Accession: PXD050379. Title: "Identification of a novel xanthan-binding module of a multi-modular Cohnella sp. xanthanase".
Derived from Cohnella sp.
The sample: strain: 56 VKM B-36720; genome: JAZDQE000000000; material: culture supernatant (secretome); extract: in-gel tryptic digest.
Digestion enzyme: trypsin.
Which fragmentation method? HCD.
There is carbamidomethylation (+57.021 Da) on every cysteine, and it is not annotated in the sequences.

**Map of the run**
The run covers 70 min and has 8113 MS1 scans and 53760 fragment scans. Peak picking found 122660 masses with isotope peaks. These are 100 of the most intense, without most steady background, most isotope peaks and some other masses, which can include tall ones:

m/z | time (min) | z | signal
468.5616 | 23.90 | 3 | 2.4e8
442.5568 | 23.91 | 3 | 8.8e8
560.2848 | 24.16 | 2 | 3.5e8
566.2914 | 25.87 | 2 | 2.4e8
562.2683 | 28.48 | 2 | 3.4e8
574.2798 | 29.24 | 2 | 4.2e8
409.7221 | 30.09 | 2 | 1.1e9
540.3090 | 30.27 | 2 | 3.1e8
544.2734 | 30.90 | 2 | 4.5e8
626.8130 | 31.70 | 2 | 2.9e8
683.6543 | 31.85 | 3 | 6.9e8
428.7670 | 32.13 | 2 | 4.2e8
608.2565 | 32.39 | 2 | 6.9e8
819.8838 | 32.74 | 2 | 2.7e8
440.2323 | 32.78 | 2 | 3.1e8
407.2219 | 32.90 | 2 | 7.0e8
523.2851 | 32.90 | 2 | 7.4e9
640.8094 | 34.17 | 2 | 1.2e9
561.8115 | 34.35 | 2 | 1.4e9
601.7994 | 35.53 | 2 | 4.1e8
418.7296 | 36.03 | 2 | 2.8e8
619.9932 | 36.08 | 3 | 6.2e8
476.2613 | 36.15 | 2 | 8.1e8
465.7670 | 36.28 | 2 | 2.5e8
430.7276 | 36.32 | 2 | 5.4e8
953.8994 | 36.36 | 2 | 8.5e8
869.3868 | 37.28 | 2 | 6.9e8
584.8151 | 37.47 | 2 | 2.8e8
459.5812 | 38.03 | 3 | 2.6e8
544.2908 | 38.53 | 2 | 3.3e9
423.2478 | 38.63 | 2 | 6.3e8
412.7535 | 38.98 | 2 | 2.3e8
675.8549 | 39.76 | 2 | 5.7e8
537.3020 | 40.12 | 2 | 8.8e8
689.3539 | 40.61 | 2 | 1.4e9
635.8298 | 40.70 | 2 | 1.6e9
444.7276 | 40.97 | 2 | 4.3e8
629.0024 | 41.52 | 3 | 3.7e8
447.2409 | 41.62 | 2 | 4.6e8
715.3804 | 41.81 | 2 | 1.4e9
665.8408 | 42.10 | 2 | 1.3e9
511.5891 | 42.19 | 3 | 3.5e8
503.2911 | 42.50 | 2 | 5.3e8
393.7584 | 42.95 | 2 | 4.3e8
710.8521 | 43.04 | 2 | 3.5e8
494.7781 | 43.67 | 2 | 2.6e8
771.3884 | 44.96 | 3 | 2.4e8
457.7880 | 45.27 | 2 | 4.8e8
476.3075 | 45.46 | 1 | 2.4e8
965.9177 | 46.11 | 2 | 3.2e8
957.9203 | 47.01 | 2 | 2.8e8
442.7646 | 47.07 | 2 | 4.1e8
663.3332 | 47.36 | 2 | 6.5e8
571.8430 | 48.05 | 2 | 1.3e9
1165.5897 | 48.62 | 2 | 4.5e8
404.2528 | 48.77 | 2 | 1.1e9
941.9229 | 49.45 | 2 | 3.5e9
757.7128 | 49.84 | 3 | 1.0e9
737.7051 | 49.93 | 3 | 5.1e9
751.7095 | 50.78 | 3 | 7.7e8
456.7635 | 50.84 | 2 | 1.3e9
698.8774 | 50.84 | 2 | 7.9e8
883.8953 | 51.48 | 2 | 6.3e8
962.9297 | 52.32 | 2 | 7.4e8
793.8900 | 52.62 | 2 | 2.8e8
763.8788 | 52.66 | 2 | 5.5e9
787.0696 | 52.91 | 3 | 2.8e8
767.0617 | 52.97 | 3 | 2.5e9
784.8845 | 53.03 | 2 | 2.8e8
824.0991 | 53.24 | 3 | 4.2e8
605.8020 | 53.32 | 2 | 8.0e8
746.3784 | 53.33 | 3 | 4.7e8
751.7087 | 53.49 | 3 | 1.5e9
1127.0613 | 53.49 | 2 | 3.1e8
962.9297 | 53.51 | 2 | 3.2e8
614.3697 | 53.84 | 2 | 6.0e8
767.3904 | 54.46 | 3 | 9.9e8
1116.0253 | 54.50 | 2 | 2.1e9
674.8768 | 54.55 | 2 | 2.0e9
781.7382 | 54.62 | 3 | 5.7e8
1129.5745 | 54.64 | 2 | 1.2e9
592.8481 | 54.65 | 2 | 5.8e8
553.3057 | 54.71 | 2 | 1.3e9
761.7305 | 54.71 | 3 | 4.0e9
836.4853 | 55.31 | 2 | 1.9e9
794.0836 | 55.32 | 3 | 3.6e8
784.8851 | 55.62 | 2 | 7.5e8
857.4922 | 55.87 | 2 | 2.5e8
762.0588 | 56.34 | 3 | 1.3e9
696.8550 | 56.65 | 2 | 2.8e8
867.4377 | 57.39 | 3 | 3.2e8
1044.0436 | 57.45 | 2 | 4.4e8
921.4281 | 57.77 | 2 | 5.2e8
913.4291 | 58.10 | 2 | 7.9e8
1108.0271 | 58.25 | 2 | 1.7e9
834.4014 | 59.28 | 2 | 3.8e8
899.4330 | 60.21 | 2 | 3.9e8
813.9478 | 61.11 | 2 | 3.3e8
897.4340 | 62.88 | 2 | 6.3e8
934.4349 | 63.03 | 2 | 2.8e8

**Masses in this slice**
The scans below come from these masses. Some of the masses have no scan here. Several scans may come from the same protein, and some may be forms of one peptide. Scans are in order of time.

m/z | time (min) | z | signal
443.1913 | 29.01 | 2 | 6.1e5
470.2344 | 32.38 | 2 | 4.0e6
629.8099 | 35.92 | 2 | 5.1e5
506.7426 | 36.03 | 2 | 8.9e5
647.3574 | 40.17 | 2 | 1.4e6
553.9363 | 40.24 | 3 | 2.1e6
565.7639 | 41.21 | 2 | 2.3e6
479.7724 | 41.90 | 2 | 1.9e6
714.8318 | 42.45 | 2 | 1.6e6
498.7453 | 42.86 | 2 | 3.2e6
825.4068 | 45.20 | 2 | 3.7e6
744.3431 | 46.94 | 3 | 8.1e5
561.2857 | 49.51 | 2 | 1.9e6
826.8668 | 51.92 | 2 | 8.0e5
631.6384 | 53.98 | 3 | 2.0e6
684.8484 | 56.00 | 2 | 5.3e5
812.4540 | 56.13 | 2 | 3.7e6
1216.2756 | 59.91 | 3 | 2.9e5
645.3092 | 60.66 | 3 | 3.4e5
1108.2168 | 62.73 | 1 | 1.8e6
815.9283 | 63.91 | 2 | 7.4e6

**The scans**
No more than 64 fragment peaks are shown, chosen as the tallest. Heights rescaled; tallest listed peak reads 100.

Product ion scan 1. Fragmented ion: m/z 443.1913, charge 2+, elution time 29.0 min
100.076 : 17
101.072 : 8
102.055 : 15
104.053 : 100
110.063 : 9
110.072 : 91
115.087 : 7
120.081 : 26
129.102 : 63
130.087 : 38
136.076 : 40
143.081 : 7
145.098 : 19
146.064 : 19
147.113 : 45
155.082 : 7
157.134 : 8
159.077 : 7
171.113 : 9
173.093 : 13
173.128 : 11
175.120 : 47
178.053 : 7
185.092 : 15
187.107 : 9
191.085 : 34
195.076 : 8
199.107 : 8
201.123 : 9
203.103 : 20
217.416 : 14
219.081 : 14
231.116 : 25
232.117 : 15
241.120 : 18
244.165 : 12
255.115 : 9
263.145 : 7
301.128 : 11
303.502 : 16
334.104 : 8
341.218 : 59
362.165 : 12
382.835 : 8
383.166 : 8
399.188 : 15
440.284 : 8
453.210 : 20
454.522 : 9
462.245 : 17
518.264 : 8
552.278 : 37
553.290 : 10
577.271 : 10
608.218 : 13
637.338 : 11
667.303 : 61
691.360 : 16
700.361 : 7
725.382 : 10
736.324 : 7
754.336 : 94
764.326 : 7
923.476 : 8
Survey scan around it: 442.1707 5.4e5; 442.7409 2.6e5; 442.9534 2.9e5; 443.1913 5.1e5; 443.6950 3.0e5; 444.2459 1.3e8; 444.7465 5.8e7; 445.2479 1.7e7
Putative peptide: MSDVYDR - 99%
Protein: Acyl carrier protein (acpP, A0ABT6TKB6, Cohnella hashimotonis)
Marked peaks:
- imm. M, 104.053
- imm. Y, 136.076
- y1, 175.120
- a2, 191.085
- b2, 219.081
- b3, 334.104
- y3, 453.210
- y4, 552.278
- y5, 667.303
- y6-18, 736.324
- y6, 754.336

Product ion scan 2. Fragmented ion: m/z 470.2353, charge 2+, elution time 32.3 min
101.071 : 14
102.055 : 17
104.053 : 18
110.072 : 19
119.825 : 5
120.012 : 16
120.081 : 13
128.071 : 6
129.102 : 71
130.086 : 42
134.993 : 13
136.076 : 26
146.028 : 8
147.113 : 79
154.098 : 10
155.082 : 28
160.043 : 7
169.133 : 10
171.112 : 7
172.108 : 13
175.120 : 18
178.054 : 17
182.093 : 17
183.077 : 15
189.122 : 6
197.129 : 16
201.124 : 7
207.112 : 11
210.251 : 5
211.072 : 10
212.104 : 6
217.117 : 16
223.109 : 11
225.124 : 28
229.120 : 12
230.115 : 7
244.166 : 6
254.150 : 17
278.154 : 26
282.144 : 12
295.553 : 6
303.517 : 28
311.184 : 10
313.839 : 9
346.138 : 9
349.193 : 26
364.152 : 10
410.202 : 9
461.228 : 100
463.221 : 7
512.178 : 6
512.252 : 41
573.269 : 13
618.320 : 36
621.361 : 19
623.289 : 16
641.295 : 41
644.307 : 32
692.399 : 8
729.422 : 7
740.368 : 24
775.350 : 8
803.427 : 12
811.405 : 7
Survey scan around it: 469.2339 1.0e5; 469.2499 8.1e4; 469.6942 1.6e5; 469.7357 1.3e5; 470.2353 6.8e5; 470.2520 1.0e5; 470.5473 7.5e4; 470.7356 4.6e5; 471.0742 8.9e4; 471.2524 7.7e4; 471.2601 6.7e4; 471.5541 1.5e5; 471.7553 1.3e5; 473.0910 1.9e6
Putative peptide: QAVEYAMK - 99%
Protein: Aspartyl/glutamyl-tRNA(Asn/Gln) amidotransferase subunit B (gatB, A0ABT6TKZ9, Cohnella hashimotonis)
Marked peaks:
- a1, 101.071
- imm. E, 102.055
- imm. M, 104.053
- y1-18, 129.102
- y1-17, 130.086
- imm. Y, 136.076
- y1, 147.113
- internal-AV, 171.112
- a2, 172.108
- b2-18, 182.093
- b2-17, 183.077
- internal-VE-28, 201.124
- internal-VE, 229.120
- y2, 278.154
- b3-17, 282.144
- internal-EYA-18, 346.138
- y3, 349.193
- internal-EYA, 364.152
- b4-18, 410.202
- precursor-18^2, 461.228
- internal-AVEY, 463.221
- y4, 512.252
- b5-18, 573.269
- y5-18, 623.289
- y5, 641.295
- b6-18, 644.307
- y6, 740.368
- b7-18, 775.350
- y7, 811.405

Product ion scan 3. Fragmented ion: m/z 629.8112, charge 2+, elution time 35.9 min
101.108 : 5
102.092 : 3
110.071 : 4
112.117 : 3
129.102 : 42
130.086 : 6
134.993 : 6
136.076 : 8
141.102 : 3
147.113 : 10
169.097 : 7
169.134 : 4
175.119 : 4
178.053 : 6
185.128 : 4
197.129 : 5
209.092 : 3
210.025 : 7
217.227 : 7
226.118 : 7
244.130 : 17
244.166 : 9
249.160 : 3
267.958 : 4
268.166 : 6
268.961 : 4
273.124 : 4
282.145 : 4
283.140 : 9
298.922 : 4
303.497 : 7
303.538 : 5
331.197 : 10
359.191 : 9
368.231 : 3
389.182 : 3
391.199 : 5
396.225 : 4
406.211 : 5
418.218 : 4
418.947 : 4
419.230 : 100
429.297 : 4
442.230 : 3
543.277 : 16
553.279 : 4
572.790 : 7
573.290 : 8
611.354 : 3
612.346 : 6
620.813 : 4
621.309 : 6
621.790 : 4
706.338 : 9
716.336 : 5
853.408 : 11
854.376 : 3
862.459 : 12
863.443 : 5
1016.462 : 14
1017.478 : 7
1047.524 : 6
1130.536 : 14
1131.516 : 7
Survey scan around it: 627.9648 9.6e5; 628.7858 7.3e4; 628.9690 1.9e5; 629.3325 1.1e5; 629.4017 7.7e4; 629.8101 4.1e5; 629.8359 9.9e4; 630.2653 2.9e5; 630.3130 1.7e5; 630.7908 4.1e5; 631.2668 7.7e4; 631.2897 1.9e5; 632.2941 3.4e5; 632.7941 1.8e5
Putative peptide: KNYFYPDSPK - 99%
Protein: Aspartyl/glutamyl-tRNA(Asn/Gln) amidotransferase subunit B (gatB, A0ABT6TKZ9, Cohnella hashimotonis)
Marked peaks:
- a1, 101.108
- y1-18, 129.102
- y1-17, 130.086
- imm. Y, 136.076
- y1, 147.113
- b2-17, 226.118
- y2, 244.166
- y3, 331.197
- b3-17, 389.182
- b3, 406.211
- y5, 543.277
- b4, 553.279
- precursor-18^2, 620.813
- y6, 706.338
- b5, 716.336
- y7, 853.408
- y8, 1016.462

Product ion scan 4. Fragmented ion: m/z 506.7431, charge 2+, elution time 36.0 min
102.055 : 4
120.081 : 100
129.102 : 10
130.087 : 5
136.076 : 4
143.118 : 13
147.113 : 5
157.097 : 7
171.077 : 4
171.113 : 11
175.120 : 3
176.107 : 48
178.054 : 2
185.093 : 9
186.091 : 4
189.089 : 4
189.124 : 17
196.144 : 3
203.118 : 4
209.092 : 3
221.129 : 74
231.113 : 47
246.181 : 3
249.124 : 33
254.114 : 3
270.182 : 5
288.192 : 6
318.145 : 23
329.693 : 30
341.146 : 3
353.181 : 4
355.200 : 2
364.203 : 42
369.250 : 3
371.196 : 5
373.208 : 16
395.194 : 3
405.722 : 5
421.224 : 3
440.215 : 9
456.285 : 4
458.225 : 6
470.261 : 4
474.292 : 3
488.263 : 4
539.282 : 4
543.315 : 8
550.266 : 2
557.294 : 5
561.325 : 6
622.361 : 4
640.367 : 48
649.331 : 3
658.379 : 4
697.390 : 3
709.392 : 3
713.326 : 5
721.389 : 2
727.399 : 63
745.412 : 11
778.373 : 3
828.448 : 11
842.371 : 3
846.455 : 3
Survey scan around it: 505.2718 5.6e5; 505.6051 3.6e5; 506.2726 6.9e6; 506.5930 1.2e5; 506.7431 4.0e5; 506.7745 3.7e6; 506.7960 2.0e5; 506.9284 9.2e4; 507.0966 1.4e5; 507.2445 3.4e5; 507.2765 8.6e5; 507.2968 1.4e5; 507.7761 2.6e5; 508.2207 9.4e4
Putative peptide: GLEYEVM(ox)R - 90%
Protein: Aspartyl/glutamyl-tRNA(Asn/Gln) amidotransferase subunit B (gatB, A0ABT6TKZ9, Cohnella hashimotonis)
Marked peaks:
- imm. E, 102.055
- imm. Y, 136.076
- a2, 143.118
- b2, 171.113
- y1, 175.120
- y3, 421.224
- y4, 550.266
- y5-64, 649.331
- y5, 713.326
- y6-64, 778.373
- y6, 842.371

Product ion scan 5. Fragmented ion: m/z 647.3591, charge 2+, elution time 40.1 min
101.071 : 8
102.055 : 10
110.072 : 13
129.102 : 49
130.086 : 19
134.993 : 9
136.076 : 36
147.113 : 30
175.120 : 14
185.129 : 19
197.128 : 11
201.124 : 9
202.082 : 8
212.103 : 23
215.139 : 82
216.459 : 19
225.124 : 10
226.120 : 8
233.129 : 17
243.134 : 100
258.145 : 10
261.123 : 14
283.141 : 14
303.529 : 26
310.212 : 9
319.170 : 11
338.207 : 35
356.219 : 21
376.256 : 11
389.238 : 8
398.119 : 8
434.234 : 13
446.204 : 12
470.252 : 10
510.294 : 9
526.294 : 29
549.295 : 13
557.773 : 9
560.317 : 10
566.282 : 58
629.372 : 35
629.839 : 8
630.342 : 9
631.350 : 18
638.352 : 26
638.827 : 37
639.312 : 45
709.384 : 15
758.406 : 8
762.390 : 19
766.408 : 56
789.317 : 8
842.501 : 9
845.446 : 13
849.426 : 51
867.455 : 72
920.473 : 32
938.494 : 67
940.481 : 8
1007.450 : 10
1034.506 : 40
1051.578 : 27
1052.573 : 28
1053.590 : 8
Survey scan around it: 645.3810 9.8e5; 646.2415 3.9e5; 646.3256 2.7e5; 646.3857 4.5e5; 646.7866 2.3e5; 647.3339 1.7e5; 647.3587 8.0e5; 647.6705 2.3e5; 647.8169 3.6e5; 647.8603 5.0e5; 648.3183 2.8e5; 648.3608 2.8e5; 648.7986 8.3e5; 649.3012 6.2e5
Putative peptide: IELSFAPFEIK - 70%
Protein: Alpha-mannosidase (KB449_27830, A0ABT6TSL6, Cohnella hashimotonis), if the peptide is right
Marked peaks:
- imm. E, 102.055
- y1-18, 129.102
- y1-17, 130.086
- y1, 147.113
- a2, 215.139
- b2-18, 225.124
- b2, 243.134
- b3-18, 338.207
- b3, 356.219
- y3, 389.238
- y9^2, 526.294
- precursor-18^2, 638.352
- b7, 758.406
- y8, 938.494
- b9, 1034.506
- y9, 1051.578
- y9 iso1, 1052.573
Likely interfering peptide: YPNASMAQLSGR, charge 2, m/z 647.82; its peaks: y1 175.120, b2 261.123, y3 319.170, b4 446.204, y5 560.317, y6 631.350, y7 762.390, y8 849.426

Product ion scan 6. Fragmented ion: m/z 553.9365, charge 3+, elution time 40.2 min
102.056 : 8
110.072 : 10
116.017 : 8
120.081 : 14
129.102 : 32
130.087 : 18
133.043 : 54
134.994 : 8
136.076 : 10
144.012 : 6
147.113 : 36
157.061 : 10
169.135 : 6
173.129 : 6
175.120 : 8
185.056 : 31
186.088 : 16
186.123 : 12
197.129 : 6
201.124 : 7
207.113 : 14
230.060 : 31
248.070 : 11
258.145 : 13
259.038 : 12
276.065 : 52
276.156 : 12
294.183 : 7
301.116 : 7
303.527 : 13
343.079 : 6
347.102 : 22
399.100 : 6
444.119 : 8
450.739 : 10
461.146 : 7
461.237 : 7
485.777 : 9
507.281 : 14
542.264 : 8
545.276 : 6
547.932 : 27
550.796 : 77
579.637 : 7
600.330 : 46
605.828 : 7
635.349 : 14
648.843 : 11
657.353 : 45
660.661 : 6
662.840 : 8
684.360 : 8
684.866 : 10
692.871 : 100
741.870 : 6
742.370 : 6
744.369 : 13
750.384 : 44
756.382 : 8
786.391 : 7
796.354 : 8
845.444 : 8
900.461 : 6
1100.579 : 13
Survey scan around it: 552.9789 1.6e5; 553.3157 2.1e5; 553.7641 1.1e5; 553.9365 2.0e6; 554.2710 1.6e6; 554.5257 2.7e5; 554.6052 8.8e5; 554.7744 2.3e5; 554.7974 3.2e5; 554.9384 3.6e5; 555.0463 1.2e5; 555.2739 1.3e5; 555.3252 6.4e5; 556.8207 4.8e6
Putative peptide: CDANVSIRPWGQEK - 99%
Protein: Aspartyl/glutamyl-tRNA(Asn/Gln) amidotransferase subunit B (gatB, A0ABT6TKZ9, Cohnella hashimotonis)
Marked peaks:
- imm. E, 102.056
- y1-18, 129.102
- y1-17, 130.087
- a1, 133.043
- y1, 147.113
- internal-SI-28, 173.129
- internal-AN, 186.088
- internal-SI, 201.124
- a2, 248.070
- y2-18, 258.145
- b2, 276.065
- y2, 276.156
- internal-DAN, 301.116
- b3, 347.102
- b4-17, 444.119
- y7^2, 450.739
- b4, 461.146
- y4, 461.237
- y8^2, 507.281
- precursor-18^3, 547.932
- y9^2, 550.796
- y10^2, 600.330
- y11-17^2, 648.843
- y11^2, 657.353
- y12-17^2, 684.360
- y12-17^2 iso1, 684.866
- y12^2, 692.871
- y13-17^2, 741.870
- y13-17^2 iso1, 742.370
- y6, 744.369
- y13^2, 750.384
- y7, 900.461
- y9, 1100.579

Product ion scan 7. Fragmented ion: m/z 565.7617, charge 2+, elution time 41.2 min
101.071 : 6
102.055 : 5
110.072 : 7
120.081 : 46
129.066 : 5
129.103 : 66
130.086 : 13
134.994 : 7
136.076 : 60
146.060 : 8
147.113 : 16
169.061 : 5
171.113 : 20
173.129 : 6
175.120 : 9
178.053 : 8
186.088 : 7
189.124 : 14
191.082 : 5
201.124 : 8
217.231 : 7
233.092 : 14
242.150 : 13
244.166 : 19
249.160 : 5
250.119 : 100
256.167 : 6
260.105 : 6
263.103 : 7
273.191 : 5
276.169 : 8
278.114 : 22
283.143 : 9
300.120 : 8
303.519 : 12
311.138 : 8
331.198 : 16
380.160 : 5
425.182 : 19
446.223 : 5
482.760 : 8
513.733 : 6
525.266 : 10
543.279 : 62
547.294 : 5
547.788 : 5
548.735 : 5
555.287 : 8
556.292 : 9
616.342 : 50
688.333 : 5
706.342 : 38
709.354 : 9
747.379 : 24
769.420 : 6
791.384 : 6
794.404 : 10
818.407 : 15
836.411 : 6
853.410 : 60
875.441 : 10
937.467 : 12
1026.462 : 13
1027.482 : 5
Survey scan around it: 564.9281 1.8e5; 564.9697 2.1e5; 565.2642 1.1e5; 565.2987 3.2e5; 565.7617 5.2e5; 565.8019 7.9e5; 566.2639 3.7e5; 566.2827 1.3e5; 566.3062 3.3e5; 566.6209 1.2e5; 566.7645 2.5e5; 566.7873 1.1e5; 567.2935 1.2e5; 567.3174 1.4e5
Relative to scan 3, this peptide measures about 128.10 Da lighter. Recurring here: scan 3's y1, y2, y3, y5, y6 and y7. Shifted by that mass: scan 3's b3 to 278.114 (b2 here), b4 to 425.182 (b3 here).
Putative peptide: NYFYPDSPK - 99%
Protein: Aspartyl/glutamyl-tRNA(Asn/Gln) amidotransferase subunit B (gatB, A0ABT6TKZ9, Cohnella hashimotonis)
Marked peaks:
- imm. F, 120.081
- y1-18, 129.103
- y1-17, 130.086
- imm. Y, 136.076
- y1, 147.113
- y2, 244.166
- a2, 250.119
- b2-18, 260.105
- b2, 278.114
- internal-YF-28, 283.143
- internal-PDS, 300.120
- internal-YF, 311.138
- y3, 331.198
- b3, 425.182
- y4, 446.223
- y5-18, 525.266
- y5, 543.279
- y6-18, 688.333
- y6, 706.342
- y7, 853.410

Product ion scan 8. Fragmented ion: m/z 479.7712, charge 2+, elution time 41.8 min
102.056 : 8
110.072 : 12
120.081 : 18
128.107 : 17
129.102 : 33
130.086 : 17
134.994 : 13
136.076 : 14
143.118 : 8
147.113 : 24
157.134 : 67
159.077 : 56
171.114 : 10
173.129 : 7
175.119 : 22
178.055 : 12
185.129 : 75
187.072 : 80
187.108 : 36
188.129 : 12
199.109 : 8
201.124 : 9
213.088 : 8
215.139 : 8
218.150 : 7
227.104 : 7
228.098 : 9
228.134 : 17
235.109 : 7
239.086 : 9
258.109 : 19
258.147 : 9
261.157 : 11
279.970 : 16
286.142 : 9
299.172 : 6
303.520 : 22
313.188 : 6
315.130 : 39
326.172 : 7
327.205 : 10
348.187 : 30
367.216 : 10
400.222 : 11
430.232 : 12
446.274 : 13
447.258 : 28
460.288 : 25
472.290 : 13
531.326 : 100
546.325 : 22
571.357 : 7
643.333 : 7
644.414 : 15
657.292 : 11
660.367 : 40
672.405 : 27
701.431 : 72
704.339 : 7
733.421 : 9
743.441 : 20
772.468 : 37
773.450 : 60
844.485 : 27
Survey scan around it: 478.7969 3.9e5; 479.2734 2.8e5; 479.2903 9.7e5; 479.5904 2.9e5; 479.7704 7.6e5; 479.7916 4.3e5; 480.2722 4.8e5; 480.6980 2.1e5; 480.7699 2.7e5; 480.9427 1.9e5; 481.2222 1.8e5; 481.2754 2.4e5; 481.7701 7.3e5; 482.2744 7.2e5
Putative peptide: DAAGIATLAR - 99%
Protein: a variant or close relative of Histidinol dehydrogenase (hisD, A0ABT6TQK9, Cohnella hashimotonis)
Marked peaks:
- a2, 159.077
- y1, 175.119
- b2, 187.072
- b3, 258.109
- internal-AAGI, 313.188
- b4, 315.130
- y4, 460.288
- y5, 531.326
- y6, 644.414
- y7, 701.431
- y8, 772.468

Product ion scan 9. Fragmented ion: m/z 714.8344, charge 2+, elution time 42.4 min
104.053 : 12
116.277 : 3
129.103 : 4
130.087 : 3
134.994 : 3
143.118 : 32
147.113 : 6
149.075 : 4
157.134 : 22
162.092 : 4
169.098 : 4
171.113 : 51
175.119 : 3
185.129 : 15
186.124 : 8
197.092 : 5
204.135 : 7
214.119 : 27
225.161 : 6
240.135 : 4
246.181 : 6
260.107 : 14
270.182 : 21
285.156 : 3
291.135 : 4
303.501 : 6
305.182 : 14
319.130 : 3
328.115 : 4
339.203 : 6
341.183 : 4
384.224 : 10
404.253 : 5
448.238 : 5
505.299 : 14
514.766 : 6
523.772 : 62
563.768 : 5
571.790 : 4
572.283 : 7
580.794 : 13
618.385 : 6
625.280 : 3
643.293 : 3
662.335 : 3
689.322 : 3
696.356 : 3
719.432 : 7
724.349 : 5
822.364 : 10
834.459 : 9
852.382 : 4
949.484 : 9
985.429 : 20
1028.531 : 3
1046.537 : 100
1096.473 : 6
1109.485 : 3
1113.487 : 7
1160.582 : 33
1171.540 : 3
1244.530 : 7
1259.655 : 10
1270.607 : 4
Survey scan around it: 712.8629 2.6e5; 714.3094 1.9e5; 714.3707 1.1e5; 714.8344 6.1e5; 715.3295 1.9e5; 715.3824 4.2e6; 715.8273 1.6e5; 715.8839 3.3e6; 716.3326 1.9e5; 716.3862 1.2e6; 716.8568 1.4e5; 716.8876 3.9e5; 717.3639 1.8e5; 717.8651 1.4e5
Putative peptide: AIMQYCDVSDVK - 90%
Protein: Aspartyl/glutamyl-tRNA(Asn/Gln) amidotransferase subunit B (gatB, A0ABT6TKZ9, Cohnella hashimotonis)
Marked peaks:
- imm. M, 104.053
- y1-18, 129.103
- y1-17, 130.087
- y1, 147.113
- a2, 157.134
- b2, 185.129
- y2, 246.181
- y4, 448.238
- y6, 662.335
- y7, 822.364
- y8, 985.429
- y9, 1113.487
- y10, 1244.530

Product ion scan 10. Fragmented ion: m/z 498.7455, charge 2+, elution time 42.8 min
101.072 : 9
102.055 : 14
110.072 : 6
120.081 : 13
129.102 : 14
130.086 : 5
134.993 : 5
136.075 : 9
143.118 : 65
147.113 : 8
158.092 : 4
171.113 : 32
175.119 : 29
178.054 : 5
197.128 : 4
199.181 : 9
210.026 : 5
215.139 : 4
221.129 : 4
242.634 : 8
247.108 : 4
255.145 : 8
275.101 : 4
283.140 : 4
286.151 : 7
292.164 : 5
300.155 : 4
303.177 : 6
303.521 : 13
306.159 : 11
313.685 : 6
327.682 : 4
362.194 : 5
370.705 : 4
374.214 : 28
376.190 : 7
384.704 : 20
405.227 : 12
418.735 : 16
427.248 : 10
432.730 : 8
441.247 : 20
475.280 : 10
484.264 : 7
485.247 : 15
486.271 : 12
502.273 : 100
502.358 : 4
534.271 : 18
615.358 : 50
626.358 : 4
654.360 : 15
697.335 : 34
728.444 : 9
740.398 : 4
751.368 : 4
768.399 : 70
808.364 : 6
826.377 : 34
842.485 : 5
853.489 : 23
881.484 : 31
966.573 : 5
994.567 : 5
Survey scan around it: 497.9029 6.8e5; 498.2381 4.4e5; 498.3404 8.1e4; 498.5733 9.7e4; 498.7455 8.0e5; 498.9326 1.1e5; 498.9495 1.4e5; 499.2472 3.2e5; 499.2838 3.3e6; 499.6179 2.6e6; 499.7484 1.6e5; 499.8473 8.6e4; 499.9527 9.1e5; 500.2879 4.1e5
Relative to scan 4, this peptide measures about 16.00 Da lighter. The peaks in common include scan 4's b2 and y1. Shifted by that mass: scan 4's y3 to 405.227, y4 to 534.271, y5 to 697.335, y6 to 826.377.
Putative peptide: GLEYEVMR - 99%
Protein: Aspartyl/glutamyl-tRNA(Asn/Gln) amidotransferase subunit B (gatB, A0ABT6TKZ9, Cohnella hashimotonis)
Marked peaks:
- imm. E, 102.055
- imm. Y, 136.075
- a2, 143.118
- y1-17, 158.092
- b2, 171.113
- y1, 175.119
- b3, 300.155
- y2, 306.159
- y3, 405.227
- y4, 534.271
- y5, 697.335
- y6-18, 808.364
- y6, 826.377

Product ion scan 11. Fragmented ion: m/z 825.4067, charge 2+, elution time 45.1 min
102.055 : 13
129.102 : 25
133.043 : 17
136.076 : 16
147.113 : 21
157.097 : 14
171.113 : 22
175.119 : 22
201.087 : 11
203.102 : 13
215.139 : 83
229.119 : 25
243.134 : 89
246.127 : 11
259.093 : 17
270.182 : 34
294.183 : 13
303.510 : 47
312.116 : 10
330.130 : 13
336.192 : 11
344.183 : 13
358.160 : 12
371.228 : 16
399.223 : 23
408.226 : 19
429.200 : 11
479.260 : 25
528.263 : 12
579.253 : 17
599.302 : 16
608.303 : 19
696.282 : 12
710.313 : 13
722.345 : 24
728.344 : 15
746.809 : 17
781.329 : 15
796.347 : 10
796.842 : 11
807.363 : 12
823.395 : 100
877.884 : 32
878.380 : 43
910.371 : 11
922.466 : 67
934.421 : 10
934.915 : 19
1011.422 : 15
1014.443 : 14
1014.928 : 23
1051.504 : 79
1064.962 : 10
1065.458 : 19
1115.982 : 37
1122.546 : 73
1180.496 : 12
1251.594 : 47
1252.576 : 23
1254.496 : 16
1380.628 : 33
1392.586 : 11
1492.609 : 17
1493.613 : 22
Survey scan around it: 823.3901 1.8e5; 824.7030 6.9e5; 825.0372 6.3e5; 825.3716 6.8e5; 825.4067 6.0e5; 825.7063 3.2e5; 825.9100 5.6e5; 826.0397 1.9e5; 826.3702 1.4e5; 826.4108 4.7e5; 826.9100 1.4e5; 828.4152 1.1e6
Putative peptide: LGVEEAEVTNEANFK - 99%
Protein: Acyl carrier protein (acpP, A0ABT6TKB6, Cohnella hashimotonis)
Marked peaks:
- imm. E, 102.055
- y1-18, 129.102
- y1, 147.113
- internal-GV, 157.097
- b2, 171.113
- internal-EA, 201.087
- internal-VE, 229.119
- internal-EE, 259.093
- b3, 270.182
- y2, 294.183
- internal-EEA-18, 312.116
- internal-EEA, 330.130
- internal-VEE, 358.160
- a4, 371.228
- b4, 399.223
- y3, 408.226
- internal-VEEA, 429.200
- y4, 479.260
- b5, 528.263
- b6, 599.302
- y5, 608.303
- y6, 722.345
- b7, 728.344
- y7, 823.395
- y8, 922.466
- y9, 1051.504
- y10, 1122.546
- y11, 1251.594
- y12, 1380.628
Likely interfering peptide: LETTCIYVTHDQTEAMTMGDR, charge 3, m/z 824.70; its peaks: y1 175.119, b2 243.134, b3 344.183, y5 579.253, y7 781.329, y8 910.371, y9 1011.422, y13 1492.609

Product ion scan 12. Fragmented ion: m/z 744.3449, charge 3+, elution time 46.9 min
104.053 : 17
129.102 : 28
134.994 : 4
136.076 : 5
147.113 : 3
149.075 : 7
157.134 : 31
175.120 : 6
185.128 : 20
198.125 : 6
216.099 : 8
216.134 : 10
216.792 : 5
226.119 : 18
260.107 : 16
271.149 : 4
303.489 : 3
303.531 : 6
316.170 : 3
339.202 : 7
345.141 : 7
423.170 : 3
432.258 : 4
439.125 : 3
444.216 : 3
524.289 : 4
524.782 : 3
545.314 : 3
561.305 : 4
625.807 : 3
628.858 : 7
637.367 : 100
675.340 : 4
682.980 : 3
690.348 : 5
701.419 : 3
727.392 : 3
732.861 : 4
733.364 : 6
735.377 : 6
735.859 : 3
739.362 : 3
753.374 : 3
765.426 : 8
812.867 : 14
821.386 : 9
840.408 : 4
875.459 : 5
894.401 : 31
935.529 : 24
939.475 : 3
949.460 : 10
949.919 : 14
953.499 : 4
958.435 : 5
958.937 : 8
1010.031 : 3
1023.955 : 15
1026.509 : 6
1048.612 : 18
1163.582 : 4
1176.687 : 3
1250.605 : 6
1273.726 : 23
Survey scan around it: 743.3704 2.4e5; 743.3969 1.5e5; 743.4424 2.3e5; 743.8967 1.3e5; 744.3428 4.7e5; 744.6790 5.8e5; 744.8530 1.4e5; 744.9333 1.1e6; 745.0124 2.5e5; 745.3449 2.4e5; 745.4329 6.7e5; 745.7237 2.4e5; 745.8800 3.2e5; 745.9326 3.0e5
Against scan 9, the neutral mass is about 802.36 Da heavier. Recurring here: that scan's b2. Moved by the same mass: that scan's y1 to 949.460 (y8 here), y4 to 1250.605 (y11 here).
Putative peptide: AIMQYCDVSDVKMEEGSLR - 99%
Protein: Aspartyl/glutamyl-tRNA(Asn/Gln) amidotransferase subunit B (gatB, A0ABT6TKZ9, Cohnella hashimotonis)
Marked peaks:
- imm. M, 104.053
- imm. Y, 136.076
- a2, 157.134
- y1, 175.120
- b2, 185.128
- b3, 316.170
- internal-MQY, 423.170
- y4, 432.258
- y9^2, 524.782
- y5, 561.305
- y11^2, 625.807
- y12^2, 675.340
- y6, 690.348
- y13^2, 732.861
- y13^2 iso1, 733.364
- y14^2, 812.867
- y7, 821.386
- y15^2, 894.401
- y8, 949.460
- y16-17^2, 949.919
- y16^2, 958.435
- y16^2 iso1, 958.937
- y17^2, 1023.955
- y10, 1163.582
- y11, 1250.605

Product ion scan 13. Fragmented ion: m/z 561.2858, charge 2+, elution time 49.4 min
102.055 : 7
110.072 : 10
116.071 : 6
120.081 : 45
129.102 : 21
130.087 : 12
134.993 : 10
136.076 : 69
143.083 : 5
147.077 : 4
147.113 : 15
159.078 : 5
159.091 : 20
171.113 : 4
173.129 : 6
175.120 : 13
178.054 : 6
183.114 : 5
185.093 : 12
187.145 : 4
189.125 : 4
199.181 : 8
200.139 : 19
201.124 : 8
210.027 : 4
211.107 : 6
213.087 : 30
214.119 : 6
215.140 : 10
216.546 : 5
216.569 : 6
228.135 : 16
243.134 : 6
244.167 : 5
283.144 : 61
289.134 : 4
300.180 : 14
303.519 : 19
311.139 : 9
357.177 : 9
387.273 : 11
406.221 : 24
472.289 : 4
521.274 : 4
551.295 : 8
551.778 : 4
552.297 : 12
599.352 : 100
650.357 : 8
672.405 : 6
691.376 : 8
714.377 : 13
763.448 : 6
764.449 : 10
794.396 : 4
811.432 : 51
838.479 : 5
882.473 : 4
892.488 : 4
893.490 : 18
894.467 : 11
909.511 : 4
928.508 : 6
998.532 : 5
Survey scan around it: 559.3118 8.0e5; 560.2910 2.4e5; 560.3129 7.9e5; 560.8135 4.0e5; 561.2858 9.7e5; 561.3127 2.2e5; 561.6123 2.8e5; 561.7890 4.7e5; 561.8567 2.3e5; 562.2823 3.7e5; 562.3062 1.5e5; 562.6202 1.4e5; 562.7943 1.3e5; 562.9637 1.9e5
Putative peptide: YFPDPDLVR - 80%
Protein: Aspartyl/glutamyl-tRNA(Asn/Gln) amidotransferase subunit B (gatB, A0ABT6TKZ9, Cohnella hashimotonis), if the peptide is right
Marked peaks:
- imm. F, 120.081
- imm. Y, 136.076
- y1, 175.120
- internal-PD-28, 185.093
- internal-PD, 213.087
- a2, 283.144
- y5^2, 300.180
- b2, 311.139
- y3, 387.273
- y7^2, 406.221
- y5, 599.352
- y6, 714.377
- y7-17, 794.396
- y7, 811.432
Likely interfering peptide: NLELVGVGYR, charge 2, m/z 560.31; its peaks: b2 228.135, b3 357.177, y5 551.295, y7 763.448, y8 892.488

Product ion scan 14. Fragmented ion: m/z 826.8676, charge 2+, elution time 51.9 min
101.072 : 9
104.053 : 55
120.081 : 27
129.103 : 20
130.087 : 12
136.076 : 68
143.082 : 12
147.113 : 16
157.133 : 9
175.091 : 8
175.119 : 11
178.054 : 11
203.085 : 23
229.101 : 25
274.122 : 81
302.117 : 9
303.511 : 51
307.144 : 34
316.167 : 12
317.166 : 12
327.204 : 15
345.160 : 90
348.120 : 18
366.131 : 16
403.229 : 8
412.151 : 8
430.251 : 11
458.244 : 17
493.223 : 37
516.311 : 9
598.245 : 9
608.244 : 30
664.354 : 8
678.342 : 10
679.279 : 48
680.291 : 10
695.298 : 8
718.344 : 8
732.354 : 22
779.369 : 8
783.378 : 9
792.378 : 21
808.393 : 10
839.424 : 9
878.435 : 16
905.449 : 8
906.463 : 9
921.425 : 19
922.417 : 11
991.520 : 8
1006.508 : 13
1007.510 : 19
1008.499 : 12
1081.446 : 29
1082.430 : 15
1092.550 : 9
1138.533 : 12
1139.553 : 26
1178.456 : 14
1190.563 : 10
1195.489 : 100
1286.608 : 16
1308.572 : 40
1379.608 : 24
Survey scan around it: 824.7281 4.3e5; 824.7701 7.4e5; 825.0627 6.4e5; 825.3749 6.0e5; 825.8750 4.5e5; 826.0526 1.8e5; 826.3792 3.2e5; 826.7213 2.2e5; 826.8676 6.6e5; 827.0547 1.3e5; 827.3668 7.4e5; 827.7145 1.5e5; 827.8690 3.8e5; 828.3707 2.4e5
Putative peptide: AAMAINCEIADWCK - 99%
Protein: Aspartyl/glutamyl-tRNA(Asn/Gln) amidotransferase subunit B (gatB, A0ABT6TKZ9, Cohnella hashimotonis)
Marked peaks:
- imm. M, 104.053
- y1-18, 129.103
- y1-17, 130.087
- b2, 143.082
- y1, 147.113
- internal-AM-28, 175.091
- internal-AM, 203.085
- b3, 274.122
- y2, 307.144
- internal-MAI, 316.167
- a4, 317.166
- b4, 345.160
- a5, 430.251
- b5, 458.244
- y3, 493.223
- y9^2, 598.245
- y4, 608.244
- y5, 679.279
- y6, 792.378
- y7, 921.425
- y8, 1081.446
- y9-17, 1178.456
- y9, 1195.489
- y10, 1308.572
- y11, 1379.608

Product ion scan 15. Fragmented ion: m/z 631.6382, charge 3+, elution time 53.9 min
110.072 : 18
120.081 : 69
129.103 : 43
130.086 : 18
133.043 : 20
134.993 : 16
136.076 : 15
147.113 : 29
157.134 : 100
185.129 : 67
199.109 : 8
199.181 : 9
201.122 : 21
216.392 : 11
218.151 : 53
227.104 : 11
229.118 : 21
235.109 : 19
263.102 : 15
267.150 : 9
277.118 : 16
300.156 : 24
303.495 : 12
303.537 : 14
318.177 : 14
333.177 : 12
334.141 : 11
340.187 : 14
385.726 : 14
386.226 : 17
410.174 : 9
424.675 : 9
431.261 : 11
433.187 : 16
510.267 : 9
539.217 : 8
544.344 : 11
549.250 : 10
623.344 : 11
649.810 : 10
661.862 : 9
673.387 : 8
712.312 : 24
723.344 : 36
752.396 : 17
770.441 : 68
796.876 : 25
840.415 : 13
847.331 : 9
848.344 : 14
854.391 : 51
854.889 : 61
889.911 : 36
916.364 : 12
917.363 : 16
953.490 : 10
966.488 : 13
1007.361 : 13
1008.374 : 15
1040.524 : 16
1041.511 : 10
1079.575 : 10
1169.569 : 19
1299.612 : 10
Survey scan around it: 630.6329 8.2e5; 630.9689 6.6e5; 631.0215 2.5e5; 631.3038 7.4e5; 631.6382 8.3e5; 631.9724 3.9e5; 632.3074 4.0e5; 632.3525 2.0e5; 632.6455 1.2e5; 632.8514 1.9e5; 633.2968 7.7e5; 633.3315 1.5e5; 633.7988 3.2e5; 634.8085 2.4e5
Putative peptide: LADFFEESLKYTDDAK as its M+1 isotope - 99%
Protein: Aspartyl/glutamyl-tRNA(Asn/Gln) amidotransferase subunit B (gatB, A0ABT6TKZ9, Cohnella hashimotonis)
Marked peaks:
- imm. F, 120.081
- y1-18, 129.103
- y1-17, 130.086
- imm. Y, 136.076
- y1, 147.113
- a2, 157.134
- b2, 185.129
- y2-17, 201.122
- y2, 218.151
- internal-DF-28, 235.109
- internal-DF, 263.102
- internal-FE, 277.118
- b3, 300.156
- y3, 333.177
- internal-ADF, 334.141
- internal-DFF, 410.174
- internal-DFFE, 539.217
- y5, 549.250
- y11^2, 649.810
- y6, 712.312
- b6, 723.344
- y13^2, 796.876
- y7, 840.415
- y14^2, 854.391
- y14^2 iso1, 854.889
- y15^2, 889.911
- y8, 953.490
- y9, 1040.524
- y10, 1169.569

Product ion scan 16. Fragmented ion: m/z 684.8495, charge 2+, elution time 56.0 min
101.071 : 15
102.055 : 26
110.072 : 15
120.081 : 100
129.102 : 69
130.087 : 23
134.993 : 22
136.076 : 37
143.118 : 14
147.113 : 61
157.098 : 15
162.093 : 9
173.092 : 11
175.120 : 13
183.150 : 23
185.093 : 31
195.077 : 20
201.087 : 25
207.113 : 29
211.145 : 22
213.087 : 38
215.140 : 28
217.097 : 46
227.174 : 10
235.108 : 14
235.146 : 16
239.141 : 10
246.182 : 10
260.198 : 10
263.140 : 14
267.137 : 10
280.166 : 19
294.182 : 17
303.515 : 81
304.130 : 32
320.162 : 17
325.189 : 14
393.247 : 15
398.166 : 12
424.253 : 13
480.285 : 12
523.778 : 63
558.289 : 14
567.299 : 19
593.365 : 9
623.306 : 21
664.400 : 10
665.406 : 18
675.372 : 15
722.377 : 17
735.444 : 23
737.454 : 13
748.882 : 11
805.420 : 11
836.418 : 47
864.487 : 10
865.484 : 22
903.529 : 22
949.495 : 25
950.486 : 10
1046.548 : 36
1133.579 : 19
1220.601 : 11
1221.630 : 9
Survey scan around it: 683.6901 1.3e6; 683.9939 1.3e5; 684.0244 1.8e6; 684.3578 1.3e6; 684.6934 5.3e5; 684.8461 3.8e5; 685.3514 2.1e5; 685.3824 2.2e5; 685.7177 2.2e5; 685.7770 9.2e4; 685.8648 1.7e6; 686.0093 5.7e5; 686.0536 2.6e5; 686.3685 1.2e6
Putative peptide: FSSPLNVDDFVK as its M+1 isotope - 99%
Protein: Histidinol dehydrogenase (hisD, A0ABT6TQK9, Cohnella hashimotonis)
Marked peaks:
- imm. F, 120.081
- y1-18, 129.102
- y1-17, 130.087
- y1, 147.113
- internal-SP-28, 157.098
- internal-PL-28, 183.150
- internal-SP, 185.093
- a2, 207.113
- internal-PL, 211.145
- b2-18, 217.097
- b2, 235.108
- y2, 246.182
- b3-18, 304.130
- internal-PLN, 325.189
- y3, 393.247
- internal-PLNV, 424.253
- y9^2, 523.778
- y10-18^2, 558.289
- y10^2, 567.299
- y5, 623.306
- y6, 722.377
- y7, 836.418
- y8, 949.495
- y9, 1046.548
- y10, 1133.579
- y11, 1220.601

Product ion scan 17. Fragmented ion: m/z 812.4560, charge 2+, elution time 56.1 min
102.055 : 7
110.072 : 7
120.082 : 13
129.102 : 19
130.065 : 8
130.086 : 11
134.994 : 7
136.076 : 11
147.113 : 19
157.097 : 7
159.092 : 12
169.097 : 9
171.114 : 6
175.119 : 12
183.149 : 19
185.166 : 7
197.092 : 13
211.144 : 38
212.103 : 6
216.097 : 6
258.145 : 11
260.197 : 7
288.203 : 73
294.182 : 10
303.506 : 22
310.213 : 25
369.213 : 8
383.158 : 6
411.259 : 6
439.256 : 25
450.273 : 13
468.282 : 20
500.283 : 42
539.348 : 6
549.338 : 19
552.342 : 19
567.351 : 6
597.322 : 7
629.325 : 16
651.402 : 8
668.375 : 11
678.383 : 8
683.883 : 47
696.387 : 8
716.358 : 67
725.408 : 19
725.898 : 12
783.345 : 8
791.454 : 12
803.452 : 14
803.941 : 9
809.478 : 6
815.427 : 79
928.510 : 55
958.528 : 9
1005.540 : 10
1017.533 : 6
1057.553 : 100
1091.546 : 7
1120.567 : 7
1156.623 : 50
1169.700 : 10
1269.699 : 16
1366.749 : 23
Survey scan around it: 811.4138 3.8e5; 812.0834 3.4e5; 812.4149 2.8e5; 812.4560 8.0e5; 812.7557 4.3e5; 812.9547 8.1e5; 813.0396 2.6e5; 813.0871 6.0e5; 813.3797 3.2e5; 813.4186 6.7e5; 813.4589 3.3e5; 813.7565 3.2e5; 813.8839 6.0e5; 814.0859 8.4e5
Putative peptide: VGTPLVEIVSEPDIR - 99%
Protein: Aspartyl/glutamyl-tRNA(Asn/Gln) amidotransferase subunit B (gatB, A0ABT6TKZ9, Cohnella hashimotonis)
Marked peaks:
- imm. E, 102.055
- a2, 129.102
- b2, 157.097
- y1, 175.119
- internal-PL-28, 183.149
- internal-PL, 211.144
- b3, 258.145
- y2, 288.203
- internal-PLV, 310.213
- internal-GTPL, 369.213
- internal-TPLV, 411.259
- internal-PLVE, 439.256
- b5-18, 450.273
- b5, 468.282
- y4, 500.283
- b6-18, 549.338
- internal-PLVEI, 552.342
- b6, 567.351
- y5, 629.325
- b7-18, 678.383
- y12^2, 683.883
- b7, 696.387
- y6, 716.358
- y13-18^2, 725.408
- y13-17^2, 725.898
- precursor-18^2, 803.452
- precursor-17^2, 803.941
- b8, 809.478
- y7, 815.427
- y8, 928.510
- y9, 1057.553
- y10, 1156.623
- y11, 1269.699
- y12, 1366.749

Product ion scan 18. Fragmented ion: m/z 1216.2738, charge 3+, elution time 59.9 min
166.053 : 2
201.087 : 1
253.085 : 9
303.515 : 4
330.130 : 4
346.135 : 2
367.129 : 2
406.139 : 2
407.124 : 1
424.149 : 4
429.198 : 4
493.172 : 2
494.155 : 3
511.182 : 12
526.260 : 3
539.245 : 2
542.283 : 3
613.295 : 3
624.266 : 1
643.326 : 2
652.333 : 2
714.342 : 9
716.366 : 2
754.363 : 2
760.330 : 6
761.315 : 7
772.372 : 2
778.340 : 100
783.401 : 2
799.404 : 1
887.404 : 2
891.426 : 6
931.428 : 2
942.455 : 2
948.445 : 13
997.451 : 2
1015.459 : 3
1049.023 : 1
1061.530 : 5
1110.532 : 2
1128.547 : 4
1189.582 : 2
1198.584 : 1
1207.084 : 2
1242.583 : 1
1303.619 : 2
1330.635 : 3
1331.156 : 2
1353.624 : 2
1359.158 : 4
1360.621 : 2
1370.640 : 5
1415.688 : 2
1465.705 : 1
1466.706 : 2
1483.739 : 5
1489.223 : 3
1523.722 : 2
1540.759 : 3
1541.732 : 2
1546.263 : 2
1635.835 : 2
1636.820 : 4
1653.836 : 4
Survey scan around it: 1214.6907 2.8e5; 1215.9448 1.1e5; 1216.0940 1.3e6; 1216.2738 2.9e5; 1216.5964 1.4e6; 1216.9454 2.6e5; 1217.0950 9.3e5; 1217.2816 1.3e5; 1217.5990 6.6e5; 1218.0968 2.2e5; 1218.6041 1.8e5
Putative peptide: IEN(deam)AGAIFLGPYSSEPVGDYFAGPNHILPTNGTAR - 35%; IENAGAIFLGPYSSEPVGDYFAGPNHILPTNGTAR as its M+1 isotope - 20%
Protein: Histidinol dehydrogenase (hisD, A0ABT6TQK9, Cohnella hashimotonis), if the peptide is right
Marked peaks, assuming the first:
- b4, 429.198
- b6-18, 539.245
- b7-18, 652.333
- y7, 716.366
- y18-17^2, 942.455
- y20^2, 1049.023
- y25^2, 1330.635
- y27^2, 1415.688
- y28^2, 1489.223

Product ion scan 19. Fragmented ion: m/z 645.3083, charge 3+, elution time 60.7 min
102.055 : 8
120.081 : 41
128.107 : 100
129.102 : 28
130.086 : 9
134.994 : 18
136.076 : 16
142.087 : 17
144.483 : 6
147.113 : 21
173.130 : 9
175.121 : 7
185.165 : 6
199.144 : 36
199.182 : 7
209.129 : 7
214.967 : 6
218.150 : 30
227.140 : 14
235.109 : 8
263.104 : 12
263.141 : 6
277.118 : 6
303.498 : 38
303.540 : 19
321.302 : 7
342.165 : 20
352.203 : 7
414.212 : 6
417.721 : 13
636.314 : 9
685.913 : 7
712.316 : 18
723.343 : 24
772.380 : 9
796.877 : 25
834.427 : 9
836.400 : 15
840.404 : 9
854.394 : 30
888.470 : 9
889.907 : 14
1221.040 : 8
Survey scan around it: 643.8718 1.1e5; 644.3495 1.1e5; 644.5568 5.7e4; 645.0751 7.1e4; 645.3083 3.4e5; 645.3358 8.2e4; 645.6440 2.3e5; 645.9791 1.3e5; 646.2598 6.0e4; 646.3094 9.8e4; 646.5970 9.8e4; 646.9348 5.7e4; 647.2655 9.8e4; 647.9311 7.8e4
Putative peptide: (ac)-LADFFEESLKYTDDAK - 85%
Protein: Aspartyl/glutamyl-tRNA(Asn/Gln) amidotransferase subunit B (gatB, A0ABT6TKZ9, Cohnella hashimotonis)
Marked peaks:
- imm. E, 102.055
- imm. F, 120.081
- a1, 128.107
- y1-18, 129.102
- y1-17, 130.086
- imm. Y, 136.076
- y1, 147.113
- a2, 199.144
- b2-18, 209.129
- y2, 218.150
- b2, 227.140
- internal-DF-28, 235.109
- internal-DF, 263.104
- internal-FE, 277.118
- b3, 342.165
- y6, 712.316
- y12^2, 723.343
- y13^2, 796.877
- y7, 840.404
- y14^2, 854.394
- y15^2, 889.907

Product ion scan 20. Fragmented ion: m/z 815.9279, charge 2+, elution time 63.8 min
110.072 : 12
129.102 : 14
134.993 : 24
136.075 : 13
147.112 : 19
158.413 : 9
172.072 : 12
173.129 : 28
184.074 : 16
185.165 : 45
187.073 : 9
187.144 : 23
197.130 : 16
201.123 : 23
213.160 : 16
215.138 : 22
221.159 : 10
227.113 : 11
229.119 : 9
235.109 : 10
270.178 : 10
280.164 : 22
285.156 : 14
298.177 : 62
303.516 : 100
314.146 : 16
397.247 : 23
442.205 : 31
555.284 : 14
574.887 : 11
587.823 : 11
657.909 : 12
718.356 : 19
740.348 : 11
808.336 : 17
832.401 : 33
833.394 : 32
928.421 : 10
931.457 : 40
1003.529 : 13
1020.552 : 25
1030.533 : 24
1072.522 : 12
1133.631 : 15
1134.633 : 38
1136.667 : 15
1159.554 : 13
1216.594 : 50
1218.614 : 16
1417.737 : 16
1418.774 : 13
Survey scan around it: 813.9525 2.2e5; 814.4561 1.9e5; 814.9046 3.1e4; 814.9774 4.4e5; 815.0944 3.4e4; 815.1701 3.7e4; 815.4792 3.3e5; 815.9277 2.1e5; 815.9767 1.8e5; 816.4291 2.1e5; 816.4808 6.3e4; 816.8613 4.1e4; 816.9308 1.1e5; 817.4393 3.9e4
Putative peptide: ITTVGEVVNYIQSHA - 99%
Protein: Acyl carrier protein (acpP, A0ABT6TKB6, Cohnella hashimotonis)
Marked peaks:
- imm. H, 110.072
- imm. Y, 136.075
- a2, 187.144
- b2-18, 197.130
- b2, 215.138
- y2, 227.113
- b3-18, 298.177
- y3, 314.146
- b4-18, 397.247
- y4, 442.205
- y5, 555.284
- y6, 718.356
- y7, 832.401
- y8, 931.457
- y9, 1030.533
- y10, 1159.554
- y11, 1216.594

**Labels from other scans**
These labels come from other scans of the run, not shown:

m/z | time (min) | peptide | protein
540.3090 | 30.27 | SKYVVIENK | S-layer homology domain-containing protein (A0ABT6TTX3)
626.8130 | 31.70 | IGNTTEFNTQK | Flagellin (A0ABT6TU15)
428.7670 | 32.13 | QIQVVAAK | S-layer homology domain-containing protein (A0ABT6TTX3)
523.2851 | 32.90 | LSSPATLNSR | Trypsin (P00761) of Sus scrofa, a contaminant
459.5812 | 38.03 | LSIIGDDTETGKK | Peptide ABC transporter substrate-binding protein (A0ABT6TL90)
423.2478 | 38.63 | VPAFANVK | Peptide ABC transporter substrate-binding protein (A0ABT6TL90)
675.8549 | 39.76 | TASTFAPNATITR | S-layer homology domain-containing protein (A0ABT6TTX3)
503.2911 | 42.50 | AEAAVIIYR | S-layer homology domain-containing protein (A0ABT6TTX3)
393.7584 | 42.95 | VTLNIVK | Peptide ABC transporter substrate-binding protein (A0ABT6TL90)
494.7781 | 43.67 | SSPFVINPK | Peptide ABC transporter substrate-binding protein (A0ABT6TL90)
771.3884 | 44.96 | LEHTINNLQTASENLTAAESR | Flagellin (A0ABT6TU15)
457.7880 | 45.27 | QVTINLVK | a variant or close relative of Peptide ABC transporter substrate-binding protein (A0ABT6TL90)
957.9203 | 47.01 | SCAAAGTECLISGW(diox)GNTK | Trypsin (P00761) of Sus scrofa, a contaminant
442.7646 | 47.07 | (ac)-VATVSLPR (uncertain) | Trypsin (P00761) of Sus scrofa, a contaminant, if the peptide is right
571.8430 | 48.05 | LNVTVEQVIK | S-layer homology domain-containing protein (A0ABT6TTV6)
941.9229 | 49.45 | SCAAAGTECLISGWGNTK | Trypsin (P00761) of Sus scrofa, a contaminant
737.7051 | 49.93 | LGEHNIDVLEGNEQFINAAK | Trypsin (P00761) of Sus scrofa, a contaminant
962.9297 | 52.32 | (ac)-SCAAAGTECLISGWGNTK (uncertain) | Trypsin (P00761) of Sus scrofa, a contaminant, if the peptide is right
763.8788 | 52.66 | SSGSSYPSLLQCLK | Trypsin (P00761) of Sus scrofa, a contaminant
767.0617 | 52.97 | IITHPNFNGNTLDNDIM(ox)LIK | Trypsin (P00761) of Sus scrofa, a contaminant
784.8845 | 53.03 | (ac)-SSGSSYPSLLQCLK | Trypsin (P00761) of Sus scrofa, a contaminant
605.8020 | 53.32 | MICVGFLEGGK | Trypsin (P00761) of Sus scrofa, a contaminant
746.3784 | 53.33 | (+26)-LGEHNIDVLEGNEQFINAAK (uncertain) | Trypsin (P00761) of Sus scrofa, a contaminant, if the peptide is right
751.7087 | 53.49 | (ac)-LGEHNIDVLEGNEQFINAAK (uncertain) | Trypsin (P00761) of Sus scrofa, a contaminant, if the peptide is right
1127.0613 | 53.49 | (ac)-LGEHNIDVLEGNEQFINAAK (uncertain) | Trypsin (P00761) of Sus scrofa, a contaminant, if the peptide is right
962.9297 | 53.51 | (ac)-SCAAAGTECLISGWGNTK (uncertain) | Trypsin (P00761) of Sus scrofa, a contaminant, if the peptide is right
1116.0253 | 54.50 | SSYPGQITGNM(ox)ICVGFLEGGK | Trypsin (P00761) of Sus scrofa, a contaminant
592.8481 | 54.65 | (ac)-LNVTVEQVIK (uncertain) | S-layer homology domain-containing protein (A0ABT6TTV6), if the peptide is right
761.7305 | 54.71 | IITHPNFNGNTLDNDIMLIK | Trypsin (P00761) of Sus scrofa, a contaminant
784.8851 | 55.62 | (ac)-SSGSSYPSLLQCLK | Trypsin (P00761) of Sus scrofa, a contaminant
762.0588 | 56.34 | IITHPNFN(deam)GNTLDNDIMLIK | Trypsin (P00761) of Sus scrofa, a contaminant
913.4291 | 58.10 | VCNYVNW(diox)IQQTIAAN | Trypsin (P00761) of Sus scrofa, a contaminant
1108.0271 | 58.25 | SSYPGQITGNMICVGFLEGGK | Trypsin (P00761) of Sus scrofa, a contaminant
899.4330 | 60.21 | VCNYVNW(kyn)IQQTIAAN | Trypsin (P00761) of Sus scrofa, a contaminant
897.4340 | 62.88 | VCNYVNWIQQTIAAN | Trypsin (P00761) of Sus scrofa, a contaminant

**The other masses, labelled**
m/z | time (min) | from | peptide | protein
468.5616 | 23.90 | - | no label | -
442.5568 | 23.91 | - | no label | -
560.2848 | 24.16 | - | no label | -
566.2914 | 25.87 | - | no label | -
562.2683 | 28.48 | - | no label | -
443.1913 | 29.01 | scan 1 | MSDVYDR | acpP
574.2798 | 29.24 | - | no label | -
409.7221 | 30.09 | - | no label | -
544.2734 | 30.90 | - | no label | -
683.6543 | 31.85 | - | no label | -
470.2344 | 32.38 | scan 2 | QAVEYAMK | gatB
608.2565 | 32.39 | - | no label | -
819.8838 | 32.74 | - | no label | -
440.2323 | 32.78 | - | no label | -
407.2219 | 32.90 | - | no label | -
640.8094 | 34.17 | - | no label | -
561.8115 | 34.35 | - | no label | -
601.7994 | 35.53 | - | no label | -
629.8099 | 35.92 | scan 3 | KNYFYPDSPK | gatB
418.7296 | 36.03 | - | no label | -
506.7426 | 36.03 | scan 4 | GLEYEVM(ox)R | gatB
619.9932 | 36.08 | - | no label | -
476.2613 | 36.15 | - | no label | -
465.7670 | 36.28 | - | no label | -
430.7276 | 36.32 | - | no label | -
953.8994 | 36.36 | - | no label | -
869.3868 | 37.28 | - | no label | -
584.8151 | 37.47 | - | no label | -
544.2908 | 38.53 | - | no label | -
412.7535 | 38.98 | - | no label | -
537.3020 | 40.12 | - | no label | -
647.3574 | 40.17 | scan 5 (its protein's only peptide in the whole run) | IELSFAPFEIK (uncertain) | Alpha-mannosidase (A0ABT6TSL6), if the peptide is right (rests on one peptide)
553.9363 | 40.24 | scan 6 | CDANVSIRPWGQEK | gatB
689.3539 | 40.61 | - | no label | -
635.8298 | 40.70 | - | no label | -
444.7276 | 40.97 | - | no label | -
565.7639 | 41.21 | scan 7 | NYFYPDSPK | gatB
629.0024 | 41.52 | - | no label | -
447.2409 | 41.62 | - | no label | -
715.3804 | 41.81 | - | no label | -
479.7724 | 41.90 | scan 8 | DAAGIATLAR | a variant or close relative of hisD
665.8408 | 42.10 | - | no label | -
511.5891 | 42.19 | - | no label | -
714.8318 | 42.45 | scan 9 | AIMQYCDVSDVK | gatB
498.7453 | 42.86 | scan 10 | GLEYEVMR | gatB
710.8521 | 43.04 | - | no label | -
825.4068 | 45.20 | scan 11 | LGVEEAEVTNEANFK | acpP
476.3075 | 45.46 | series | probably an ethoxylated polymer, in a series 44.026 Da apart in neutral mass | -
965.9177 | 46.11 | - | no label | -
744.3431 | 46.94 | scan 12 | AIMQYCDVSDVKMEEGSLR | gatB
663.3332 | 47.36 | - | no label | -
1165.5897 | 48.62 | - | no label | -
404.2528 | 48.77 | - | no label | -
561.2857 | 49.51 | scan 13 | YFPDPDLVR (uncertain) | gatB, if the peptide is right
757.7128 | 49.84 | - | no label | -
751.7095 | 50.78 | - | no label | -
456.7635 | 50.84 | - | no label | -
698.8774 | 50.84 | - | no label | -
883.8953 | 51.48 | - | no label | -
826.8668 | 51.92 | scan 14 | AAMAINCEIADWCK | gatB
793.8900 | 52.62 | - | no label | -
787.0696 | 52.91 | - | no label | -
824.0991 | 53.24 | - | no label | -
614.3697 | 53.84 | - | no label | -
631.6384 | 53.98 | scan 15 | LADFFEESLKYTDDAK as its M+1 isotope | gatB
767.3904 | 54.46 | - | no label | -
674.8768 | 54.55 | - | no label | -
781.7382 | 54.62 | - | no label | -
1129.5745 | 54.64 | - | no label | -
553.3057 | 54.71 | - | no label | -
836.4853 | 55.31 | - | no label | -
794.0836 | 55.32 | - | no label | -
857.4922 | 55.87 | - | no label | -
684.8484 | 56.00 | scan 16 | FSSPLNVDDFVK as its M+1 isotope | hisD
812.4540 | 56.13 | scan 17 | VGTPLVEIVSEPDIR | gatB
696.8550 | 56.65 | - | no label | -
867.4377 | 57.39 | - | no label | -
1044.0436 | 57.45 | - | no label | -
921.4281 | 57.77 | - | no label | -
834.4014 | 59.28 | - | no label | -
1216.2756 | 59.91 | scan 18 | IEN(deam)AGAIFLGPYSSEPVGDYFAGPNHILPTNGTAR (only a guess) | hisD, if the peptide is right
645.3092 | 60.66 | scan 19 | (ac)-LADFFEESLKYTDDAK | gatB
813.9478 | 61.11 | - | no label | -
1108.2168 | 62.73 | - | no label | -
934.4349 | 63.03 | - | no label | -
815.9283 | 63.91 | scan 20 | ITTVGEVVNYIQSHA | acpP

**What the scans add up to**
- Scans 1, 11 and 20: 3 peptides of Acyl carrier protein (acpP, A0ABT6TKB6, Cohnella hashimotonis). These scans cover residues 1-7, 16-30 and 63-77 of its 77 residues.
- Scans 2, 3, 4, 6, 7, 9, 10, 12, 14, 15, 17 and 19: 10 peptides of Aspartyl/glutamyl-tRNA(Asn/Gln) amidotransferase subunit B (gatB, A0ABT6TKZ9, Cohnella hashimotonis). These scans cover residues 58-79, 83-92, 150-164, 178-210, 229-236 and 329-344 of its 481 residues. Scan 13 may belong here too.
- Scans 8 and 16: 2 peptides of Histidinol dehydrogenase (hisD, A0ABT6TQK9, Cohnella hashimotonis) or of its close relatives. Scan 18 may belong here too.